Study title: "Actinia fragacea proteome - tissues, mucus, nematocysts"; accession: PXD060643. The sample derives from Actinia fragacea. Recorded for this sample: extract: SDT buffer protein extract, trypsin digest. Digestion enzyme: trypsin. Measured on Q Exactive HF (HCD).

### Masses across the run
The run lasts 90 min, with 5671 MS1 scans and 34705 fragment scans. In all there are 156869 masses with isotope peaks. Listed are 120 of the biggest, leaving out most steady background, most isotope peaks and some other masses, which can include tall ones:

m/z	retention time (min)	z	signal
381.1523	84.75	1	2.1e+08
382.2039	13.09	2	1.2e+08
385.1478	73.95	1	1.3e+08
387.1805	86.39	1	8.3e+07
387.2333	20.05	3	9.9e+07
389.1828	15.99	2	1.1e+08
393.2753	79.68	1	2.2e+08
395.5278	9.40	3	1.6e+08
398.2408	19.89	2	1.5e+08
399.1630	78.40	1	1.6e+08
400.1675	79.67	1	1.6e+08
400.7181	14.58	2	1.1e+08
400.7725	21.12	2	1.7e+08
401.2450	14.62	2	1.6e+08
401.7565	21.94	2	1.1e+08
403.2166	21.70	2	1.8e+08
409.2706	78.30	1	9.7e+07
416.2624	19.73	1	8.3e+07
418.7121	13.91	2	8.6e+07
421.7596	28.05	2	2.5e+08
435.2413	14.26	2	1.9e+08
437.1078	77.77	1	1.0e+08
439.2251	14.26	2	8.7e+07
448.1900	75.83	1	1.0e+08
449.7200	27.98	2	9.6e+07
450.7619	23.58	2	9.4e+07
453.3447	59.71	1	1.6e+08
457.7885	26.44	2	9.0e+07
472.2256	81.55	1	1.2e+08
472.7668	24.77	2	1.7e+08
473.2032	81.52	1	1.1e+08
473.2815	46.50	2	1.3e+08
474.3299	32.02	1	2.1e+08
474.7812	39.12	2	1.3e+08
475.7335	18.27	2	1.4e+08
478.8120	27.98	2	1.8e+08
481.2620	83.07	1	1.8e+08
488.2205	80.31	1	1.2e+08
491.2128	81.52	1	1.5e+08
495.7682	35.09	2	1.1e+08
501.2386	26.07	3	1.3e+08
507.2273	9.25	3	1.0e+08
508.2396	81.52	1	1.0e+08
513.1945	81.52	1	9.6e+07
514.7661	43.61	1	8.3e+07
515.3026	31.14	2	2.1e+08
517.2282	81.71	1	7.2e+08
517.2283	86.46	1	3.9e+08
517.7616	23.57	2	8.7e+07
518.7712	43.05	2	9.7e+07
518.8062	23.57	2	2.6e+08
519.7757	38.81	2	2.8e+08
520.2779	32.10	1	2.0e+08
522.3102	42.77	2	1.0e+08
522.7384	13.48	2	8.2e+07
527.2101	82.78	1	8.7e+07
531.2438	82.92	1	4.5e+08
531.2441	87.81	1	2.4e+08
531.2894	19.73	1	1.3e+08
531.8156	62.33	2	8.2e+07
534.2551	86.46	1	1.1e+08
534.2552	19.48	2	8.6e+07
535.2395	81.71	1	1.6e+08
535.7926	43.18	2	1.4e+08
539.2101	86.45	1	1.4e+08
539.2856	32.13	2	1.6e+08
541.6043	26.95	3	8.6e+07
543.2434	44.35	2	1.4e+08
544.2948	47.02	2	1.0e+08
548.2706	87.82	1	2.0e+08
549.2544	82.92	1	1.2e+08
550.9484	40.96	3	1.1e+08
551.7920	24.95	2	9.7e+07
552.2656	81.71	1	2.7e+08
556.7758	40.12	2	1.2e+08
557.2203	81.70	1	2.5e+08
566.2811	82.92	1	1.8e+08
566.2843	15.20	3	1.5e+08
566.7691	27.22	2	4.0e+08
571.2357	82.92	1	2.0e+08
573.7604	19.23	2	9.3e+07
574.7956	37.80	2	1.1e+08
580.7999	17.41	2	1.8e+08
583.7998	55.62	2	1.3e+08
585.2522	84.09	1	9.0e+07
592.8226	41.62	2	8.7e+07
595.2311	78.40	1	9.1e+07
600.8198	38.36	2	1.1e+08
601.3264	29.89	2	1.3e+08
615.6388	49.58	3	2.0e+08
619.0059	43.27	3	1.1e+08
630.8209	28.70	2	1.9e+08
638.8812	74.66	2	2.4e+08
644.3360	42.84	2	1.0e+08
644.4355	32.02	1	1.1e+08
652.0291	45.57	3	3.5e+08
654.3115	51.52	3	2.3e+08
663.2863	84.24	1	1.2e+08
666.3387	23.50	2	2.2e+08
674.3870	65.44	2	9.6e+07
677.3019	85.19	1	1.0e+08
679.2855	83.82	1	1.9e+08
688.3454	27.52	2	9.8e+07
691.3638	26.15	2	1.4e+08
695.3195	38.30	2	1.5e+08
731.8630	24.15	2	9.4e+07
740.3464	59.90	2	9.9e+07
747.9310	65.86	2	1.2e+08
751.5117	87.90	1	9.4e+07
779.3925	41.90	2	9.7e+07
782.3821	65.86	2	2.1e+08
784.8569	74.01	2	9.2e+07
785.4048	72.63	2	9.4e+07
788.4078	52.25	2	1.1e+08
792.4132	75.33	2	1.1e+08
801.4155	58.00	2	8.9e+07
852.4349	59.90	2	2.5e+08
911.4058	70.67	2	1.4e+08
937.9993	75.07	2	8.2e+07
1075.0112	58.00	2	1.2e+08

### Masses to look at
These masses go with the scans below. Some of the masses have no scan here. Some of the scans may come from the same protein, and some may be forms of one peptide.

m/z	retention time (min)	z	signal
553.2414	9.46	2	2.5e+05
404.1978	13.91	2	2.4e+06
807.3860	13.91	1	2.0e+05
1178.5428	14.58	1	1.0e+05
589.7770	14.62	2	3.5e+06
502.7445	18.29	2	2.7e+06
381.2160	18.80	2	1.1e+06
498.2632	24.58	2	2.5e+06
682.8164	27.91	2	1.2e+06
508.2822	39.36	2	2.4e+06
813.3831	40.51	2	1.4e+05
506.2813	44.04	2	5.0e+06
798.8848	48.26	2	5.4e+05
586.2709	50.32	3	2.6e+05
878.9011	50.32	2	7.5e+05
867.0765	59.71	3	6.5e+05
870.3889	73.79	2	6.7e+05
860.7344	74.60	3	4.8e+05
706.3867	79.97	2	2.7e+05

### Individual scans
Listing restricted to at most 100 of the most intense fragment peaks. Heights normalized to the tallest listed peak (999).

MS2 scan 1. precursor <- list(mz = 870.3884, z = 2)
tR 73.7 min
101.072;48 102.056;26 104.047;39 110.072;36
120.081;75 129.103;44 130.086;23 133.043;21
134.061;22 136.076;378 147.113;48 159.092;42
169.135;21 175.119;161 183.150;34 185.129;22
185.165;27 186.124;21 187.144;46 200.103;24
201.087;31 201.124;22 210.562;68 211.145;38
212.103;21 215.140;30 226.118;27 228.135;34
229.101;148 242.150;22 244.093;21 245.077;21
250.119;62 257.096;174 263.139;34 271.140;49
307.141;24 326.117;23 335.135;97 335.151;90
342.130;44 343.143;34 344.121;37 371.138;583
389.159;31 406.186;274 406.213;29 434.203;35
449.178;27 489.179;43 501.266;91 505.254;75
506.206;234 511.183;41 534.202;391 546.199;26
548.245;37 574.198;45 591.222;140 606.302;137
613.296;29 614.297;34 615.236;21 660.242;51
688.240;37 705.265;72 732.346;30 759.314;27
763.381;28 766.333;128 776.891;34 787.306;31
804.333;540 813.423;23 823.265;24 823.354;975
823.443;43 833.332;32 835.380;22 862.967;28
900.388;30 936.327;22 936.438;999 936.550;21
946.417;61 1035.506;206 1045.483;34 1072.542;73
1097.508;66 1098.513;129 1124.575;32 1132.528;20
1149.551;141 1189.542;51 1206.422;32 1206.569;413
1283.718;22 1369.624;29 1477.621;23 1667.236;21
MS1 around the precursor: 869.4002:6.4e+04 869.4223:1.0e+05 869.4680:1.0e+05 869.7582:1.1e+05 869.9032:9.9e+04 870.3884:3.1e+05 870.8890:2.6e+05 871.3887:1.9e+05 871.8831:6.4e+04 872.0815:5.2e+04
Fragment annotation:
175.119: y1 +R
335.151: y2 +C[+57.0215]
406.186: y3 +A
505.254: y4 +V
606.302: y5 +T
766.333: y6 +C[+57.0215]
823.354: y7 +G
936.438: y8 +L
1035.506: y9 +V
1149.551: y10 +N
1206.569: y11 +G
1369.624: y12 +Y
257.096: b2 +C[+39.9949]I
371.138: b3 +N
534.202: b4 +Y
591.222: b5 +G
705.265: b6 +N
804.333: b7 +V
389.159: y3-NH3
1132.528: y10-NH3
1189.542: y11-NH3
574.198: b5-NH3
688.240: b6-NH3
787.306: b7-NH3
900.388: b8-NH3
229.101: a2
343.143: a3
506.206: a4
201.124: internal-TV
228.135: internal-IN
271.140: internal-GNV
335.135: internal-NYG
434.203: internal-YGNV
449.178: internal-NYGN
133.043: Imm-C(cam)
136.076: Imm-Y
Shortlist:
* C[+39.9949]INYGNVLGC[+57.0215]TVAC[+57.0215]R (75%)
* none of these (25%)
Source protein: Sushi, von Willebrand factor type A, EGF and pentraxin domain-containing protein 1-like (LOC116298780, A0A6P8ID34, Actinia tenebrosa), if the peptide is right

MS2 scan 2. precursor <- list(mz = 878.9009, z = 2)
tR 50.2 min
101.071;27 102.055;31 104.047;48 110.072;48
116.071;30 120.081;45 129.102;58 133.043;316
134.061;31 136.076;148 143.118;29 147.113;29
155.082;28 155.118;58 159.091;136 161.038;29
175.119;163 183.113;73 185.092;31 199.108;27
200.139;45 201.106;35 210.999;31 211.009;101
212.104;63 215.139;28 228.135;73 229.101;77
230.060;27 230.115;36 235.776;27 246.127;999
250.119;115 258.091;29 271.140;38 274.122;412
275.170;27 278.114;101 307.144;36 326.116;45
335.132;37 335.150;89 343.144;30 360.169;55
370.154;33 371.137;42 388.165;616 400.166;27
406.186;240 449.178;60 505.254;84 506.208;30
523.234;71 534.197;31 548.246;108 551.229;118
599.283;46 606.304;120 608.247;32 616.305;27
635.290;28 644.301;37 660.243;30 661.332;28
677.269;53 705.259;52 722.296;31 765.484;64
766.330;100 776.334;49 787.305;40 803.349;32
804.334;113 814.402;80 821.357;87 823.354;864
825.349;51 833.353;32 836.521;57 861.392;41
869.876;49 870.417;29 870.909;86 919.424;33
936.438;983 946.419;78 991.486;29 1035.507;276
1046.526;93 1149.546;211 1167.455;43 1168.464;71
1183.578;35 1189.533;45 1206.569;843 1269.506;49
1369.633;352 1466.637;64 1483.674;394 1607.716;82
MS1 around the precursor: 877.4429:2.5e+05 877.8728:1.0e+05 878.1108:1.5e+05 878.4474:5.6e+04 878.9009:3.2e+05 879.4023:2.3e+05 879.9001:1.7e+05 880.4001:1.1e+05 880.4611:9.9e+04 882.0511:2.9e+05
Fragment annotation:
175.119: y1 +R
335.150: y2 +C[+57.0215]
406.186: y3 +A
505.254: y4 +V
606.304: y5 +T
766.330: y6 +C[+57.0215]
823.354: y7 +G
936.438: y8 +L
1035.507: y9 +V
1149.546: y10 +N
1206.569: y11 +G
1369.633: y12 +Y
1483.674: y13 +N
274.122: b2 +C[+57.0215]I
388.165: b3 +N
551.229: b4 +Y
608.247: b5 +G
722.296: b6 +N
821.357: b7 +V
919.424: y8-NH3
1189.533: y11-NH3
1466.637: y13-NH3
370.154: b3-H2O
371.137: b3-NH3
534.197: b4-NH3
705.259: b6-NH3
803.349: b7-H2O
804.334: b7-NH3
133.043: a1
246.127: a2
360.169: a3
523.234: a4
200.139: internal-IN-CO
228.135: internal-IN
250.119: internal-NY-CO
271.140: internal-GNV
278.114: internal-NY
335.132: internal-NYG
449.178: internal-NYGN
136.076: Imm-Y
Shortlist:
* C[+57.0215]INYGNVLGC[+57.0215]TVAC[+57.0215]R (99%)
Source protein: Sushi, von Willebrand factor type A, EGF and pentraxin domain-containing protein 1-like (LOC116298780, A0A6P8ID34, Actinia tenebrosa)

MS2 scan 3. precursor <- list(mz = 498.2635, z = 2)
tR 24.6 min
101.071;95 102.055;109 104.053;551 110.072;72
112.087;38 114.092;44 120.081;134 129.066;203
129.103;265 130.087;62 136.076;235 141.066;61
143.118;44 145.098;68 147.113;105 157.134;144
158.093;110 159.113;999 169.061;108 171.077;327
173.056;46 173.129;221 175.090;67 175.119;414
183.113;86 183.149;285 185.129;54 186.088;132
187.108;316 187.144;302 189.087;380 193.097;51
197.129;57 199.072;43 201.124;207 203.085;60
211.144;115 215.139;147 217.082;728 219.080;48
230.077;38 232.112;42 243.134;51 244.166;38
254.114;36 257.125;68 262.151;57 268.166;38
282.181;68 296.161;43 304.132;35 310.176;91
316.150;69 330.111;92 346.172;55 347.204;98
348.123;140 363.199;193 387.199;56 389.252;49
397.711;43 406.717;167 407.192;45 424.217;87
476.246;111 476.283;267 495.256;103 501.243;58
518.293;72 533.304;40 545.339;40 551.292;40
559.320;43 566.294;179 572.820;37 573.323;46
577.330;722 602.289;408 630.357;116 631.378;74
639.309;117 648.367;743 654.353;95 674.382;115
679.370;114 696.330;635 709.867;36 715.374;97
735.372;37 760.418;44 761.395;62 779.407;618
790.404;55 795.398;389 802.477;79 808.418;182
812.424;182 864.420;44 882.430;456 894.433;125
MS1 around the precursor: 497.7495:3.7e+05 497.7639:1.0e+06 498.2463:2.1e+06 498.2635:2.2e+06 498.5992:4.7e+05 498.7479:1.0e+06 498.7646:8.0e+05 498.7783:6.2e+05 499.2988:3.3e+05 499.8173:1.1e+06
Fragment annotation:
175.119: y1 +R
347.204: y3 +AT
476.246: y4 +E
639.309: y5 +Y
696.330: y6 +G
795.398: y7 +V
882.430: y8 +S
201.124: b2 +IS
158.093: y1-NH3
864.420: y8-H2O
183.113: b2-H2O
282.181: b3-H2O
173.129: a2
407.192: internal-SVGY
102.055: Imm-E
112.087: Imm-R-NH3
136.076: Imm-Y
Shortlist:
* ISVGYEATR (99%)
Source protein: Sushi, von Willebrand factor type A, EGF and pentraxin domain-containing protein 1-like (LOC116298780, A0A6P8ID34, Actinia tenebrosa)
Probable co-eluting peptide: TDMATLTSR (2+, m/z 498.25): b2 217.082, y2 262.151, b3 348.123, y3 363.199, y4 476.283, y5 577.330, y6 648.367, y7 779.407, y8 894.433

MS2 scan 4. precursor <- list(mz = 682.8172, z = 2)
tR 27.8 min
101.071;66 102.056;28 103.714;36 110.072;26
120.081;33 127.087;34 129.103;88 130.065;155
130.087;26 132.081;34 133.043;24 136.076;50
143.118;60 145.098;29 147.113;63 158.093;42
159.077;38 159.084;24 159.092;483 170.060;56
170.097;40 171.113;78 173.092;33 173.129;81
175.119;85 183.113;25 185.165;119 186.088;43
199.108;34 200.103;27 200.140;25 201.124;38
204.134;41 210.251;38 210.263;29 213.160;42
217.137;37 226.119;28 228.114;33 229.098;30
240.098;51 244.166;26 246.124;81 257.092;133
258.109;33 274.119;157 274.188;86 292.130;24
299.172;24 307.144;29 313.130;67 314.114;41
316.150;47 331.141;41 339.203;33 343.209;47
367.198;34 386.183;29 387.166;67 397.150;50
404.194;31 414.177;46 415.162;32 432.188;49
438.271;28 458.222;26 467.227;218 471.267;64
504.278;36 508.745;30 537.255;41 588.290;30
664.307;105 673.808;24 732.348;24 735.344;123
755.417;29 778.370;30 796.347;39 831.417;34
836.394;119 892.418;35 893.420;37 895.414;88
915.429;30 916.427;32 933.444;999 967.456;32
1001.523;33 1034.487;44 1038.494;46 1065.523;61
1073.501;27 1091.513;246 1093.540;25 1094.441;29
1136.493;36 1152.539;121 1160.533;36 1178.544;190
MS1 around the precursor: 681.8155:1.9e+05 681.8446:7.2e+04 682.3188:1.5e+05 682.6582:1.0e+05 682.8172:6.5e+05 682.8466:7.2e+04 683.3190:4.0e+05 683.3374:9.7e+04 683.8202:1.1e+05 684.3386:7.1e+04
Fragment annotation:
175.119: y1 +R
274.188: y2 +V
504.278: y4 +TE
664.307: y5 +C[+57.0215]
735.344: y6 +A
836.394: y7 +T
933.444: y8 +P
467.227: y8^2
1034.487: y9 +T
1091.513: y10 +G
1178.544: y11 +S
274.119: b2 +WS
331.141: b3 +G
432.188: b4 +T
158.093: y1-NH3
915.429: y8-H2O
916.427: y8-NH3
458.222: y8-H2O^2
508.745: y9-H2O^2
1073.501: y10-H2O
537.255: y10-H2O^2
1160.533: y11-H2O
313.130: b3-H2O
414.177: b4-H2O
246.124: a2
404.194: a4
673.808: p-H2O^2
145.098: internal-TA-CO
159.077: internal-GT
171.113: internal-TP-CO
173.092: internal-TA
199.108: internal-TP
102.056: Imm-E
133.043: Imm-C(cam)
159.092: Imm-W
Shortlist:
* WSGTPTAC[+57.0215]TEVR (99%)
Source protein: Sushi, von Willebrand factor type A, EGF and pentraxin domain-containing protein 1-like (LOC116298780, A0A6P8ID34, Actinia tenebrosa)

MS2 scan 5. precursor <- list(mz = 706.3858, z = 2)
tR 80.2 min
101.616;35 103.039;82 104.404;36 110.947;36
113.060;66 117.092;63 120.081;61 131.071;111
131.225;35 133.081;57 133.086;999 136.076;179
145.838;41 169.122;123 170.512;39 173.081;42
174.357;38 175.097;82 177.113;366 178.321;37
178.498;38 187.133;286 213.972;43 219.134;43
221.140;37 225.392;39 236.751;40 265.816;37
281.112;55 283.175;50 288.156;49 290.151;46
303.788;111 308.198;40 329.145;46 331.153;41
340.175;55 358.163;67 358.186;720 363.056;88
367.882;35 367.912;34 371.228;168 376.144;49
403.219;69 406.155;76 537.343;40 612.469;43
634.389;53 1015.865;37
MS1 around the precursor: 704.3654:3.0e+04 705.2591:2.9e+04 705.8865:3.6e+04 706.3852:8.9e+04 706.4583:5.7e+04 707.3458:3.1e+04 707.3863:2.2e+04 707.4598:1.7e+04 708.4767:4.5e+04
Fragment annotation: none made
Shortlist: unassigned

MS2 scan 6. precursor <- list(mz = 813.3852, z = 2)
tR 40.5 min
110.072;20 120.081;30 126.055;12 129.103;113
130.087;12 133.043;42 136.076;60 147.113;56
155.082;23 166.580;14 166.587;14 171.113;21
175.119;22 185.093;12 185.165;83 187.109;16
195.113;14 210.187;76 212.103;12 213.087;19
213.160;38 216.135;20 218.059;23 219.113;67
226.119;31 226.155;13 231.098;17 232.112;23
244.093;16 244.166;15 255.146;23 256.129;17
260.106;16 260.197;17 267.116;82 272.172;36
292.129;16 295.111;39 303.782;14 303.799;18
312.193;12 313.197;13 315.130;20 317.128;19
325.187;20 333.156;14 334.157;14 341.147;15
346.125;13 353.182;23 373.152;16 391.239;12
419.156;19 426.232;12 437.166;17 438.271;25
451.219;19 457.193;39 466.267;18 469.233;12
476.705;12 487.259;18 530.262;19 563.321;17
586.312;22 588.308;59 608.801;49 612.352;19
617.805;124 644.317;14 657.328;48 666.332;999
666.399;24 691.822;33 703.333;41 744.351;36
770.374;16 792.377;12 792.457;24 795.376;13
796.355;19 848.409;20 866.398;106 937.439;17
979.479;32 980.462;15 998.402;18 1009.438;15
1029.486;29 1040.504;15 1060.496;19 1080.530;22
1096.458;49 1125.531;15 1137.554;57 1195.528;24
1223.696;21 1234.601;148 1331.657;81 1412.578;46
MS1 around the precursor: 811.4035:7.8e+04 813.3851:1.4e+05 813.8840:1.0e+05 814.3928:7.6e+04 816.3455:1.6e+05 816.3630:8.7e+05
Fragment annotation:
175.119: y1 +R
272.172: y2 +P
487.259: y4 +TN
588.308: y5 +T
703.333: y6 +D
866.398: y7 +Y
979.479: y8 +I
1080.530: y9 +T
1137.554: y10 +G
1234.601: y11 +P
617.805: y11^2
1331.657: y12 +P
666.332: y12^2
295.111: b2 +YM
255.146: y2-NH3
608.801: y11-H2O^2
657.328: y12-H2O^2
267.116: a2
155.082: internal-PG
195.113: internal-PP
212.103: internal-NP
256.129: internal-PGT
353.182: internal-PPGT
466.267: internal-PPGTI
136.076: Imm-Y
Shortlist:
* YMPPGTIYDTTNPR (99%)
Source protein: Sushi, von Willebrand factor type A, EGF and pentraxin domain-containing protein 1-like (LOC116298780, A0A6P8ID34, Actinia tenebrosa)

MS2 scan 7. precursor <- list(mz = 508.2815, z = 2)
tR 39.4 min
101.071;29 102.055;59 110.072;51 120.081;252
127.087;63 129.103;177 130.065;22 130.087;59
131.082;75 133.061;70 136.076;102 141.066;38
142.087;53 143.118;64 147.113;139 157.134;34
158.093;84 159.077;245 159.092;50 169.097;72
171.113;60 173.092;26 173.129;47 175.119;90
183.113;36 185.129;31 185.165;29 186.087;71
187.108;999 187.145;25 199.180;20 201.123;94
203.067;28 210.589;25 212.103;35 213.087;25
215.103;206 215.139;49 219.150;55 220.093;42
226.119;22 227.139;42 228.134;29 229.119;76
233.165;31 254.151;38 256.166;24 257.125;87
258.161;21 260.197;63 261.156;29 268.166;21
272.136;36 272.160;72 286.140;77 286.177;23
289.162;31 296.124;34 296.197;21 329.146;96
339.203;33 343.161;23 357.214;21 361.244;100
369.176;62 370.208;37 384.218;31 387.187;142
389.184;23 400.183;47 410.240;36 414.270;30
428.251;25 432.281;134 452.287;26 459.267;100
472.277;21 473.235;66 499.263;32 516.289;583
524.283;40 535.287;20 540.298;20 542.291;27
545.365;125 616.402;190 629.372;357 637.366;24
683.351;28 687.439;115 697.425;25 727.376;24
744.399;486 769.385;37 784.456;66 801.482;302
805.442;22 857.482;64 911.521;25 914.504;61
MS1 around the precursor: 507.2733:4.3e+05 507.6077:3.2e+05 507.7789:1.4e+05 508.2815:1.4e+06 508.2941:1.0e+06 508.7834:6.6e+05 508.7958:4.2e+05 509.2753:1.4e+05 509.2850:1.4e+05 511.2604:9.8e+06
Fragment annotation:
175.119: y1 +R
289.162: y2 +N
459.267: y4 +GI
516.289: y5 +G
629.372: y6 +L
744.399: y7 +D
857.482: y8 +L
914.504: y9 +G
159.077: b2 +TG
272.160: b3 +L
387.187: b4 +D
158.093: y1-NH3
272.136: y2-NH3
499.263: y5-NH3
727.376: y7-NH3
141.066: b2-H2O
254.151: b3-H2O
369.176: b4-H2O
131.082: a2
228.134: internal-LGG
286.140: internal-GLD
343.161: internal-DLGG
Shortlist:
* TGLDLGGINR (99%)
Source protein: a variant or close relative of Sushi, von Willebrand factor type A, EGF and pentraxin domain-containing protein 1-like (LOC116298780, A0A6P8ID34, Actinia tenebrosa)

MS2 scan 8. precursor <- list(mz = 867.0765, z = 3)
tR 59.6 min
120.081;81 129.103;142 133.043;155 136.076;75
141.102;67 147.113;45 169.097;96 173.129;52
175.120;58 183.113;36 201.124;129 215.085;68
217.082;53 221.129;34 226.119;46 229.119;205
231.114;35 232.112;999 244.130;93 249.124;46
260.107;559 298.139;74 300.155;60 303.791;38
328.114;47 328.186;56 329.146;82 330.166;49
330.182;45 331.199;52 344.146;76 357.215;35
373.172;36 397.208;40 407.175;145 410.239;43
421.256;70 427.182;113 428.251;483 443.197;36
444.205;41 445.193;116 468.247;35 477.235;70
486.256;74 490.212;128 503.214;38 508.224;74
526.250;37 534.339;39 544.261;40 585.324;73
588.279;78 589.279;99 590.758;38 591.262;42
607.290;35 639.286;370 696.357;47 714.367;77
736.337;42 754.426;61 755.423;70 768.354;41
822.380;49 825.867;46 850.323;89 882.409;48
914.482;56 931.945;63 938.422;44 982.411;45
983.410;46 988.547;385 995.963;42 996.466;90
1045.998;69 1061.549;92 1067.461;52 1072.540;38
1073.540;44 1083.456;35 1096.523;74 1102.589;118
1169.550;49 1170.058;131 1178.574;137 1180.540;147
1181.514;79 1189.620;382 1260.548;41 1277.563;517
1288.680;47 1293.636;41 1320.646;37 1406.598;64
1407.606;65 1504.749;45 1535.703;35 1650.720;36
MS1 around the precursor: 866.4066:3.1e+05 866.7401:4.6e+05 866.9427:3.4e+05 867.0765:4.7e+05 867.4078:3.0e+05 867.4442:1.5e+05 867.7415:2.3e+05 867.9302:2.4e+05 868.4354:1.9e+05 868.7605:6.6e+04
Fragment annotation:
147.113: y1 +K
331.199: y3 +PS
428.251: y4 +P
588.279: y5 +C[+57.0215]
822.380: y7 +SF
982.411: y8 +C[+57.0215]
1083.456: y9 +T
590.758: y10^2 +P
1277.563: y11 +P
639.286: y11^2
1406.598: y12 +E
995.963: y17^2
1169.550: y20^2 +FTV
260.107: b2 +C[+57.0215]V
407.175: b3 +F
508.224: b4 +T
607.290: b5 +V
736.337: b6 +E
1320.646: b11
931.945: b16^2
129.103: y1-H2O
410.239: y4-H2O
1260.548: y11-NH3
490.212: b4-H2O
589.279: b5-H2O
996.466: b17-H2O^2
133.043: a1
232.112: a2
173.129: internal-TV-CO
183.113: internal-TV-H2O
201.124: internal-TV
221.129: internal-FT-CO
229.119: internal-VE
231.114: internal-FT-H2O
244.130: internal-DK
249.124: internal-FT
328.186: internal-VEV
330.166: internal-TVE
357.215: internal-LDK
373.172: internal-DKE
477.235: internal-FTVE
486.256: internal-LDKE
120.081: Imm-F
591.262: y10^2 isotope
983.410: y8 isotope
1170.058: y20^2 isotope
1407.606: y12 isotope
Shortlist:
* C[+57.0215]VFTVEVLDKEPPTC[+57.0215]SFC[+57.0215]PPSK selected as M+2 (99%)
Source protein: Sushi, von Willebrand factor type A, EGF and pentraxin domain-containing protein 1-like (LOC116298780, A0A6P8ID34, Actinia tenebrosa)

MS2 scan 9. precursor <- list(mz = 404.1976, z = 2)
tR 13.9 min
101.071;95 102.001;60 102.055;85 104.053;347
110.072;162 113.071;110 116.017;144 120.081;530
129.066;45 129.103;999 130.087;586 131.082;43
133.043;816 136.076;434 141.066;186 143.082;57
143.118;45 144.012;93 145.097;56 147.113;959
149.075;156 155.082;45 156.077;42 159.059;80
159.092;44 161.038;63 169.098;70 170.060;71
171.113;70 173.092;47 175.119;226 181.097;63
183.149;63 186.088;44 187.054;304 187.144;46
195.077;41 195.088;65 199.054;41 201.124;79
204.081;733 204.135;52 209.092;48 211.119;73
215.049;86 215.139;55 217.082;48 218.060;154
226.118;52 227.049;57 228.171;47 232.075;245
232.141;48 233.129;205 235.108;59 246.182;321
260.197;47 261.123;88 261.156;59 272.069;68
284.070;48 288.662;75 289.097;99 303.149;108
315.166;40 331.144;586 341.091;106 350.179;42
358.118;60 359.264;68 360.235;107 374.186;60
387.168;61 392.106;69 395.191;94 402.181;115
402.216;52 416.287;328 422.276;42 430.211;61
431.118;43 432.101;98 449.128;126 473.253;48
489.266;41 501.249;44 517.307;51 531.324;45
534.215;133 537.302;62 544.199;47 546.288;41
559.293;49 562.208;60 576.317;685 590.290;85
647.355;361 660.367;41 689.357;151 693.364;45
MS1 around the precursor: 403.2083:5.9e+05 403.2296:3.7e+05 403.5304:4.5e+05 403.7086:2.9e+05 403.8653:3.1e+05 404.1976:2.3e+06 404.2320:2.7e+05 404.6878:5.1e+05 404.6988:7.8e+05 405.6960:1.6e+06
Fragment annotation:
147.113: y1 +K
246.182: y2 +V
359.264: y3 +L
416.287: y4 +G
576.317: y5 +C[+57.0215]
288.662: y5^2
647.355: y6 +A
232.075: b2 +C[+57.0215]A
392.106: b3 +C[+57.0215]
449.128: b4 +G
562.208: b5 +L
129.103: y1-H2O
130.087: y1-NH3
228.171: y2-H2O
559.293: y5-NH3
431.118: b4-H2O
544.199: b5-H2O
133.043: a1
204.081: a2
534.215: a5
395.191: p-H2O^2
289.097: internal-AC[+57.0215]G
331.144: internal-C[+57.0215]GL
402.181: internal-AC[+57.0215]GL
430.211: internal-C[+57.0215]GLV
Shortlist:
* C[+57.0215]AC[+57.0215]GLVK (99%)
Source protein: Sushi, von Willebrand factor type A, EGF and pentraxin domain-containing protein 1-like (LOC116298780, A0A6P8ID34, Actinia tenebrosa)

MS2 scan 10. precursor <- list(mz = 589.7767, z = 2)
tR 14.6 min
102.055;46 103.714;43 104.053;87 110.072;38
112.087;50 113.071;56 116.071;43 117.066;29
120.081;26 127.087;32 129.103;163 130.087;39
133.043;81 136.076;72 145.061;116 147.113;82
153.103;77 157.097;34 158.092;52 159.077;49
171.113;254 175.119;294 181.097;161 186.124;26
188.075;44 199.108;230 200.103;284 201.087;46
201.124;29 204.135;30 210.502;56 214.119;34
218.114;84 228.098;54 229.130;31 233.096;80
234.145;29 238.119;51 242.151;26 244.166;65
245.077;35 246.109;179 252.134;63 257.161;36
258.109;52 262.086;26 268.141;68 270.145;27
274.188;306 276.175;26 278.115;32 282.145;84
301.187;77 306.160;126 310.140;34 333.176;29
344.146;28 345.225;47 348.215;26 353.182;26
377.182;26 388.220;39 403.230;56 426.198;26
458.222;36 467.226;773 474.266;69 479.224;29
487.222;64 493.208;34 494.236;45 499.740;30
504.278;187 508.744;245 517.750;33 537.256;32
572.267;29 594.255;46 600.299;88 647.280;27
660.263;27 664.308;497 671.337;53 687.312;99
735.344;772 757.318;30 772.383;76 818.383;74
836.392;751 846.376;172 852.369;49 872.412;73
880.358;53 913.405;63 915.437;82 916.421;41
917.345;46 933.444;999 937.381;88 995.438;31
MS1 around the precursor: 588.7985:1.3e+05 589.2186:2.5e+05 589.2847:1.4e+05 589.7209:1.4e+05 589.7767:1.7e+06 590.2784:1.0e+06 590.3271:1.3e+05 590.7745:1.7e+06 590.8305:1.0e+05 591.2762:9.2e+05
Compared with scan 4, the neutral mass is about 186.08 Da lighter. Shared peaks include that scan's y1, y2, y4, y5, y6, y7, y8 and y8^2. Shifted by that mass: that scan's b3 to 145.061 (b2 here), b4 to 246.109 (b3 here).
Fragment annotation:
175.119: y1 +R
274.188: y2 +V
403.230: y3 +E
504.278: y4 +T
664.308: y5 +C[+57.0215]
735.344: y6 +A
836.392: y7 +T
933.444: y8 +P
467.226: y8^2
517.750: y9^2 +T
145.061: b2 +SG
246.109: b3 +T
158.092: y1-NH3
257.161: y2-NH3
647.280: y5-NH3
818.383: y7-H2O
915.437: y8-H2O
916.421: y8-NH3
458.222: y8-H2O^2
508.744: y9-H2O^2
537.256: y10-H2O^2
228.098: b3-H2O
426.198: b5-H2O
117.066: a2
218.114: a3
159.077: internal-GT
171.113: internal-TP-CO
181.097: internal-TP-H2O
199.108: internal-TP
252.134: internal-PTA-H2O
262.086: internal-C[+57.0215]T
270.145: internal-PTA
660.263: internal-PTAC[+57.0215]TE
102.055: Imm-E
112.087: Imm-R-NH3
133.043: Imm-C(cam)
Shortlist:
* SGTPTAC[+57.0215]TEVR (99%)
Source protein: Sushi, von Willebrand factor type A, EGF and pentraxin domain-containing protein 1-like (LOC116298780, A0A6P8ID34, Actinia tenebrosa)

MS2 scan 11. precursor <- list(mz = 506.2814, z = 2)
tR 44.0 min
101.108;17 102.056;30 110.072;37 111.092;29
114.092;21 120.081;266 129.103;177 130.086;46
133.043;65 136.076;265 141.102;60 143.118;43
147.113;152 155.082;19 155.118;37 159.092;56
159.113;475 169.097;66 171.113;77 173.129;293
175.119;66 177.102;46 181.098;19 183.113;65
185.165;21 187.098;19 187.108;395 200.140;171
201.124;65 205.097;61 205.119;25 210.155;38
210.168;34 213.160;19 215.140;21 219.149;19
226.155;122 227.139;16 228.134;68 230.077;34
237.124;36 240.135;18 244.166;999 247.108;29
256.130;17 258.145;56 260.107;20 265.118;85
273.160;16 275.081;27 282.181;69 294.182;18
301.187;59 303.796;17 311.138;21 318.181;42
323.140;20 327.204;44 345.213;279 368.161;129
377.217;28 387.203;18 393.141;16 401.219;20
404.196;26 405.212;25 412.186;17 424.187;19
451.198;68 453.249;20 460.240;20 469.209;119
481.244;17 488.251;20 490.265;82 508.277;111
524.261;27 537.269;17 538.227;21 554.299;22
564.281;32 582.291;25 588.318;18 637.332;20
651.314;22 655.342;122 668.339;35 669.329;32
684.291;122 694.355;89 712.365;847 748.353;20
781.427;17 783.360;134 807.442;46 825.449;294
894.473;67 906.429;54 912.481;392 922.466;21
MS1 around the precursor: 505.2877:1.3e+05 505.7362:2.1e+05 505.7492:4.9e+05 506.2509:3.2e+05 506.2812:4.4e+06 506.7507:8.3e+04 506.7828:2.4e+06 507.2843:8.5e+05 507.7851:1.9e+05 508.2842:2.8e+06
Fragment annotation:
147.113: y1 +K
244.166: y2 +P
345.213: y3 +T
508.277: y4 +Y
655.342: y5 +F
712.365: y6 +G
825.449: y7 +I
912.481: y8 +S
187.108: b2 +VS
129.103: y1-H2O
130.086: y1-NH3
226.155: y2-H2O
227.139: y2-NH3
327.204: y3-H2O
490.265: y4-H2O
637.332: y5-H2O
694.355: y6-H2O
807.442: y7-H2O
894.473: y8-H2O
169.097: b2-H2O
282.181: b3-H2O
159.113: a2
143.118: internal-IG-CO
171.113: internal-IG
173.129: internal-SI-CO
177.102: internal-GF-CO
183.113: internal-SI-H2O
201.124: internal-SI
205.097: internal-GF
237.124: internal-YT-CO
240.135: internal-SIG-H2O
247.108: internal-YT-H2O
258.145: internal-SIG
265.118: internal-YT
311.138: internal-FY
318.181: internal-IGF
368.161: internal-GFY
405.212: internal-SIGF
412.186: internal-FYT
469.209: internal-GFYT
481.244: internal-IGFY
101.108: Imm-K
120.081: Imm-F
136.076: Imm-Y
Shortlist:
* VSIGFYTPK (99%)
Source protein: Sushi, von Willebrand factor type A, EGF and pentraxin domain-containing protein 1-like (LOC116298780, A0A6P8ID34, Actinia tenebrosa)

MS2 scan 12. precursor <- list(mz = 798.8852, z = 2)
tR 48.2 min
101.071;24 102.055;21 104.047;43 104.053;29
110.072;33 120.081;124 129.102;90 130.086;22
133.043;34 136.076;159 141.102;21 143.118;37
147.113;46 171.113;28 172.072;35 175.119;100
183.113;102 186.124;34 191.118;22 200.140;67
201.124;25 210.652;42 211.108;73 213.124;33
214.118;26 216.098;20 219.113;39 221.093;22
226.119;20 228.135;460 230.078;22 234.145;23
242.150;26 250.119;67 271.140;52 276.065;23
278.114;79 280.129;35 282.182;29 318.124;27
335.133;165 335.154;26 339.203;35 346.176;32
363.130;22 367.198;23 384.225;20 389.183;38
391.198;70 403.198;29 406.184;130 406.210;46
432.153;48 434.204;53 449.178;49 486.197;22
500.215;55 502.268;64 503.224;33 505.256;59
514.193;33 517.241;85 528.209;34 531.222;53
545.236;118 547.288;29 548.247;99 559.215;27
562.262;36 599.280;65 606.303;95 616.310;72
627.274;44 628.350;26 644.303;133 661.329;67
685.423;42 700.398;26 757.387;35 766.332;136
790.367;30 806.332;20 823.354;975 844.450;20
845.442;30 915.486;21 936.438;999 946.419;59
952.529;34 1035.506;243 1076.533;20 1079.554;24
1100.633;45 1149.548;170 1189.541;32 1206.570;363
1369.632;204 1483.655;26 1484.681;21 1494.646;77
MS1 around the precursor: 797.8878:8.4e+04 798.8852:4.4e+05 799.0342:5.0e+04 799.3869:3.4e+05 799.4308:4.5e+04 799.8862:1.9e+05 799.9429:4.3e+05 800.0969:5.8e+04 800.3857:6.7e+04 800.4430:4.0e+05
Compared with scan 2, this peptide measures about 160.03 Da lighter. Recurring here: that scan's y5, y6, y7, y8, y9, y10, y11 and y12. Moved by the same mass: that scan's b3 to 228.135 (b2 here), b4 to 391.198 (b3 here), b6 to 562.262 (b5 here), b7 to 661.329 (b6 here).
Fragment annotation:
175.119: y1 +R
406.184: y3 +AC[+57.0215]
505.256: y4 +V
606.303: y5 +T
766.332: y6 +C[+57.0215]
823.354: y7 +G
936.438: y8 +L
1035.506: y9 +V
1149.548: y10 +N
1206.570: y11 +G
1369.632: y12 +Y
228.135: b2 +IN
391.198: b3 +Y
562.262: b5 +GN
661.329: b6 +V
318.124: y2-NH3
806.332: y7-NH3
1189.541: y11-NH3
211.108: b2-NH3
545.236: b5-NH3
644.303: b6-NH3
757.387: b7-NH3
200.140: a2
790.367: p-NH3^2
143.118: internal-LG-CO
171.113: internal-LG
172.072: internal-GN
183.113: internal-TV-H2O
186.124: internal-NV-CO
201.124: internal-TV
214.118: internal-NV
221.093: internal-YG
250.119: internal-NY-CO
271.140: internal-GNV
278.114: internal-NY
335.133: internal-NYG
384.225: internal-GNVL
434.204: internal-YGNV
449.178: internal-NYGN
133.043: Imm-C(cam)
136.076: Imm-Y
Shortlist:
* INYGNVLGC[+57.0215]TVAC[+57.0215]R (99%)
Source protein: Sushi, von Willebrand factor type A, EGF and pentraxin domain-containing protein 1-like (LOC116298780, A0A6P8ID34, Actinia tenebrosa)

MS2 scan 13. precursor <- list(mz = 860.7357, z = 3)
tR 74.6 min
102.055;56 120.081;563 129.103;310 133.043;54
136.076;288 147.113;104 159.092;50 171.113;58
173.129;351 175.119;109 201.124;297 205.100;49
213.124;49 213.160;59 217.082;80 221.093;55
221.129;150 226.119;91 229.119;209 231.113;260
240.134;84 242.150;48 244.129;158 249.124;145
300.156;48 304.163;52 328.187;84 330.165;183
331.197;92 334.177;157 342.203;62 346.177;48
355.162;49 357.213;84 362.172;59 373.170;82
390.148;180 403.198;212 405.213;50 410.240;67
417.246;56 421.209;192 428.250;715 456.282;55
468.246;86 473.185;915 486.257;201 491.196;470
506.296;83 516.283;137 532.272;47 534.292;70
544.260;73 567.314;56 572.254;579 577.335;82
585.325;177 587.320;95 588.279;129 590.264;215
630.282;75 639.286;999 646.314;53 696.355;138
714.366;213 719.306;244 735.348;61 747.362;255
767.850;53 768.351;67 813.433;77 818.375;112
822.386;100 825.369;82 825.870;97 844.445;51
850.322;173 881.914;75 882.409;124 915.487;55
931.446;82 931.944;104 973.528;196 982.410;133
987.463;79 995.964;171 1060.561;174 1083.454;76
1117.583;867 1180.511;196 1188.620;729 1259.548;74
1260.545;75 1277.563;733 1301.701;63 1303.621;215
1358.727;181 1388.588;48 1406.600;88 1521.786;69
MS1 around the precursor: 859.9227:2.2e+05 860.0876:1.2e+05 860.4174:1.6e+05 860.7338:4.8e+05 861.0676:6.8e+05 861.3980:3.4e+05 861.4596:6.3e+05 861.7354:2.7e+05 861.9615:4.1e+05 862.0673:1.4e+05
Fragment annotation:
147.113: y1 +K
331.197: y3 +PS
428.250: y4 +P
588.279: y5 +C[+57.0215]
735.348: y6 +F
822.386: y7 +S
982.410: y8 +C[+57.0215]
1083.454: y9 +T
1180.511: y10 +P
1277.563: y11 +P
639.286: y11^2
1406.600: y12 +E
767.850: y13^2 +K
825.369: y14^2 +D
881.914: y15^2 +L
995.964: y17^2 +EV
390.148: b3 +C[+39.9949]VF
491.196: b4 +T
590.264: b5 +V
719.306: b6 +E
818.375: b7 +V
1303.621: b11
129.103: y1-H2O
410.240: y4-H2O
1259.548: y11-H2O
1260.545: y11-NH3
630.282: y11-H2O^2
1388.588: y12-H2O
473.185: b4-H2O
572.254: b5-H2O
173.129: internal-TV-CO
201.124: internal-TV
213.160: internal-VL
221.129: internal-FT-CO
229.119: internal-VE
231.113: internal-FT-H2O
244.129: internal-DK
249.124: internal-FT
328.187: internal-VEV
330.165: internal-TVE
342.203: internal-EVL
355.162: internal-DKE-H2O
357.213: internal-LDK
373.170: internal-DKE
456.282: internal-VLDK
486.257: internal-LDKE
102.055: Imm-E
120.081: Imm-F
133.043: Imm-C(cam)
768.351: y13^2 isotope
825.870: y14^2 isotope
882.409: y15^2 isotope
Shortlist:
* C[+39.9949]VFTVEVLDKEPPTC[+57.0215]SFC[+57.0215]PPSK (70%)
* none of these (30%)
Source protein: Sushi, von Willebrand factor type A, EGF and pentraxin domain-containing protein 1-like (LOC116298780, A0A6P8ID34, Actinia tenebrosa), if the peptide is right

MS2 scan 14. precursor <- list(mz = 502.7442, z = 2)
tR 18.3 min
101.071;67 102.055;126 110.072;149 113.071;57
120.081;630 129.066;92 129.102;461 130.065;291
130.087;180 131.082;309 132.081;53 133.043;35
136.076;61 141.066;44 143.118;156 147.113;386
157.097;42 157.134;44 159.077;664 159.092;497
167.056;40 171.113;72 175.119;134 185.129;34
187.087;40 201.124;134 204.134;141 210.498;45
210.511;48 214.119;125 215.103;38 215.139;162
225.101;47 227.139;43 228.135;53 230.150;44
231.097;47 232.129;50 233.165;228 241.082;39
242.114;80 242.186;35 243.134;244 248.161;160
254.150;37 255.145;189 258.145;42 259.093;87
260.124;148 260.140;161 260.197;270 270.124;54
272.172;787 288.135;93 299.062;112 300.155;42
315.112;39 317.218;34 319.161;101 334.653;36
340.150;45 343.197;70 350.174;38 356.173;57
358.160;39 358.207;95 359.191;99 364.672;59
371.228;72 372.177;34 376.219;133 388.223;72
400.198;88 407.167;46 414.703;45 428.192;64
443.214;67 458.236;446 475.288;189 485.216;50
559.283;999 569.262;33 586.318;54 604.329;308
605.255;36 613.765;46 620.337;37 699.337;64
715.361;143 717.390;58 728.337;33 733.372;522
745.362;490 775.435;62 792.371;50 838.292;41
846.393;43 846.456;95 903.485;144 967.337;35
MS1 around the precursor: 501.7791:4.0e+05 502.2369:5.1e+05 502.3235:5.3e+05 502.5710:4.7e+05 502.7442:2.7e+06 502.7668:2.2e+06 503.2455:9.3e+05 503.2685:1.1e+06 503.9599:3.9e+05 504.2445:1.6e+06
Fragment annotation:
175.119: y1 +R
272.172: y2 +P
458.236: y4 +GE
559.283: y5 +T
745.362: y6 +W
159.077: b2 +TG
260.124: b3 +T
255.145: y2-NH3
728.337: y6-NH3
364.672: y6-NH3^2
414.703: y7-H2O^2
443.214: y8-H2O^2
141.066: b2-H2O
242.114: b3-H2O
428.192: b4-H2O
131.082: a2
232.129: a3
102.055: Imm-E
159.092: Imm-W
Shortlist:
* TGTWTGEPR (99%)
Source protein: Sushi, von Willebrand factor type A, EGF and pentraxin domain-containing protein 1-like (LOC116298780, A0A6P8ID34, Actinia tenebrosa)

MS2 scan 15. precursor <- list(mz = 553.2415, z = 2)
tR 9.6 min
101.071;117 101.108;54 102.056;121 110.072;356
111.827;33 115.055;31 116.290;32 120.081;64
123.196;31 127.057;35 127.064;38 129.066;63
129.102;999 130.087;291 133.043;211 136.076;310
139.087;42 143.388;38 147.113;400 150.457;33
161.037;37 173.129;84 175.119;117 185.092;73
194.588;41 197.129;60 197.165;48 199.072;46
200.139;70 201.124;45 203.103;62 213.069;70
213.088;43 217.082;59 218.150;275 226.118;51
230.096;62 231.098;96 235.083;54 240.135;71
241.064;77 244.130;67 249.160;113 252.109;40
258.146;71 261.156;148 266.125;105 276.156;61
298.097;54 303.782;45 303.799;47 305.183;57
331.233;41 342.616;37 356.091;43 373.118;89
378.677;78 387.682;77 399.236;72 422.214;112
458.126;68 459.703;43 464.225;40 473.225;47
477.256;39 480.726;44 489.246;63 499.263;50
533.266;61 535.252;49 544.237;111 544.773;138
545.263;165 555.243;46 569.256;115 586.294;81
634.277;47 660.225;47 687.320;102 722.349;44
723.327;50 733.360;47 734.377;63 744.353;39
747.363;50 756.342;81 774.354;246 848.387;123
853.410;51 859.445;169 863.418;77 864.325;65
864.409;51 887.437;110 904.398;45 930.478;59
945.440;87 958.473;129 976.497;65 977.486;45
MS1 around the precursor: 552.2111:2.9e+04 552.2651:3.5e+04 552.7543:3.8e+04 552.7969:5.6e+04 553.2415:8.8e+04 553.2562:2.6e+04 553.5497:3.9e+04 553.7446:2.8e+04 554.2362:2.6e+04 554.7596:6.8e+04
Fragment annotation:
147.113: y1 +K
261.156: y2 +N
499.263: y4 +TH
586.294: y5 +S
733.360: y6 +F
848.387: y7 +D
945.440: y8 +P
473.225: y8^2
373.118: b3 +C[+57.0215]PD
129.102: y1-H2O
130.087: y1-NH3
244.130: y2-NH3
464.225: y8-H2O^2
133.043: a1
230.096: a2
544.237: p-H2O^2
101.108: Imm-K
110.072: Imm-H
120.081: Imm-F
Shortlist:
* C[+57.0215]PDFSTHNK (99%)
Source protein: a variant or close relative of Sushi, von Willebrand factor type A, EGF and pentraxin domain-containing protein 1-like (LOC116298780, A0A6P8ID34, Actinia tenebrosa)

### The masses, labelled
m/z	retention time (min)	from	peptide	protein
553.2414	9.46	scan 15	C[+57.0215]PDFSTHNK	a variant or close relative of Sushi, von Willebrand factor type A, EGF and pentraxin domain-containing protein 1-like (A0A6P8ID34)
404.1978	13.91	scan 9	C[+57.0215]AC[+57.0215]GLVK	Sushi, von Willebrand factor type A, EGF and pentraxin domain-containing protein 1-like (A0A6P8ID34)
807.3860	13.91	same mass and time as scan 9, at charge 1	C[+57.0215]AC[+57.0215]GLVK	Sushi, von Willebrand factor type A, EGF and pentraxin domain-containing protein 1-like (A0A6P8ID34)
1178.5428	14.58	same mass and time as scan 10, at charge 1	SGTPTAC[+57.0215]TEVR	Sushi, von Willebrand factor type A, EGF and pentraxin domain-containing protein 1-like (A0A6P8ID34)
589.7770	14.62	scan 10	SGTPTAC[+57.0215]TEVR	Sushi, von Willebrand factor type A, EGF and pentraxin domain-containing protein 1-like (A0A6P8ID34)
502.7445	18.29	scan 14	TGTWTGEPR	Sushi, von Willebrand factor type A, EGF and pentraxin domain-containing protein 1-like (A0A6P8ID34)
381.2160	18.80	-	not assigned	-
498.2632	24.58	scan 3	ISVGYEATR	Sushi, von Willebrand factor type A, EGF and pentraxin domain-containing protein 1-like (A0A6P8ID34)
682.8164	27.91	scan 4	WSGTPTAC[+57.0215]TEVR	Sushi, von Willebrand factor type A, EGF and pentraxin domain-containing protein 1-like (A0A6P8ID34)
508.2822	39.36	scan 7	TGLDLGGINR	a variant or close relative of Sushi, von Willebrand factor type A, EGF and pentraxin domain-containing protein 1-like (A0A6P8ID34)
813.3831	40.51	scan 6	YMPPGTIYDTTNPR	Sushi, von Willebrand factor type A, EGF and pentraxin domain-containing protein 1-like (A0A6P8ID34)
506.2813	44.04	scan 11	VSIGFYTPK	Sushi, von Willebrand factor type A, EGF and pentraxin domain-containing protein 1-like (A0A6P8ID34)
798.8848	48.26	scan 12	INYGNVLGC[+57.0215]TVAC[+57.0215]R	Sushi, von Willebrand factor type A, EGF and pentraxin domain-containing protein 1-like (A0A6P8ID34)
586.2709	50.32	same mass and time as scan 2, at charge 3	C[+57.0215]INYGNVLGC[+57.0215]TVAC[+57.0215]R	Sushi, von Willebrand factor type A, EGF and pentraxin domain-containing protein 1-like (A0A6P8ID34)
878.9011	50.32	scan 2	C[+57.0215]INYGNVLGC[+57.0215]TVAC[+57.0215]R	Sushi, von Willebrand factor type A, EGF and pentraxin domain-containing protein 1-like (A0A6P8ID34)
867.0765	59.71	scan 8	C[+57.0215]VFTVEVLDKEPPTC[+57.0215]SFC[+57.0215]PPSK selected as M+2	Sushi, von Willebrand factor type A, EGF and pentraxin domain-containing protein 1-like (A0A6P8ID34)
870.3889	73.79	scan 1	C[+39.9949]INYGNVLGC[+57.0215]TVAC[+57.0215]R (uncertain)	Sushi, von Willebrand factor type A, EGF and pentraxin domain-containing protein 1-like (A0A6P8ID34), if the peptide is right
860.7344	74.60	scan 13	C[+39.9949]VFTVEVLDKEPPTC[+57.0215]SFC[+57.0215]PPSK (uncertain)	Sushi, von Willebrand factor type A, EGF and pentraxin domain-containing protein 1-like (A0A6P8ID34), if the peptide is right
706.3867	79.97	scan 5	not assigned	-

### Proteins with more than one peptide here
- Scans 2, 3, 4, 6, 7, 8, 9, 10, 11, 12, 14 and 15: 12 peptides of Sushi, von Willebrand factor type A, EGF and pentraxin domain-containing protein 1-like (LOC116298780, A0A6P8ID34, Actinia tenebrosa) or of its close relatives. Scans 1 and 13 may belong here too.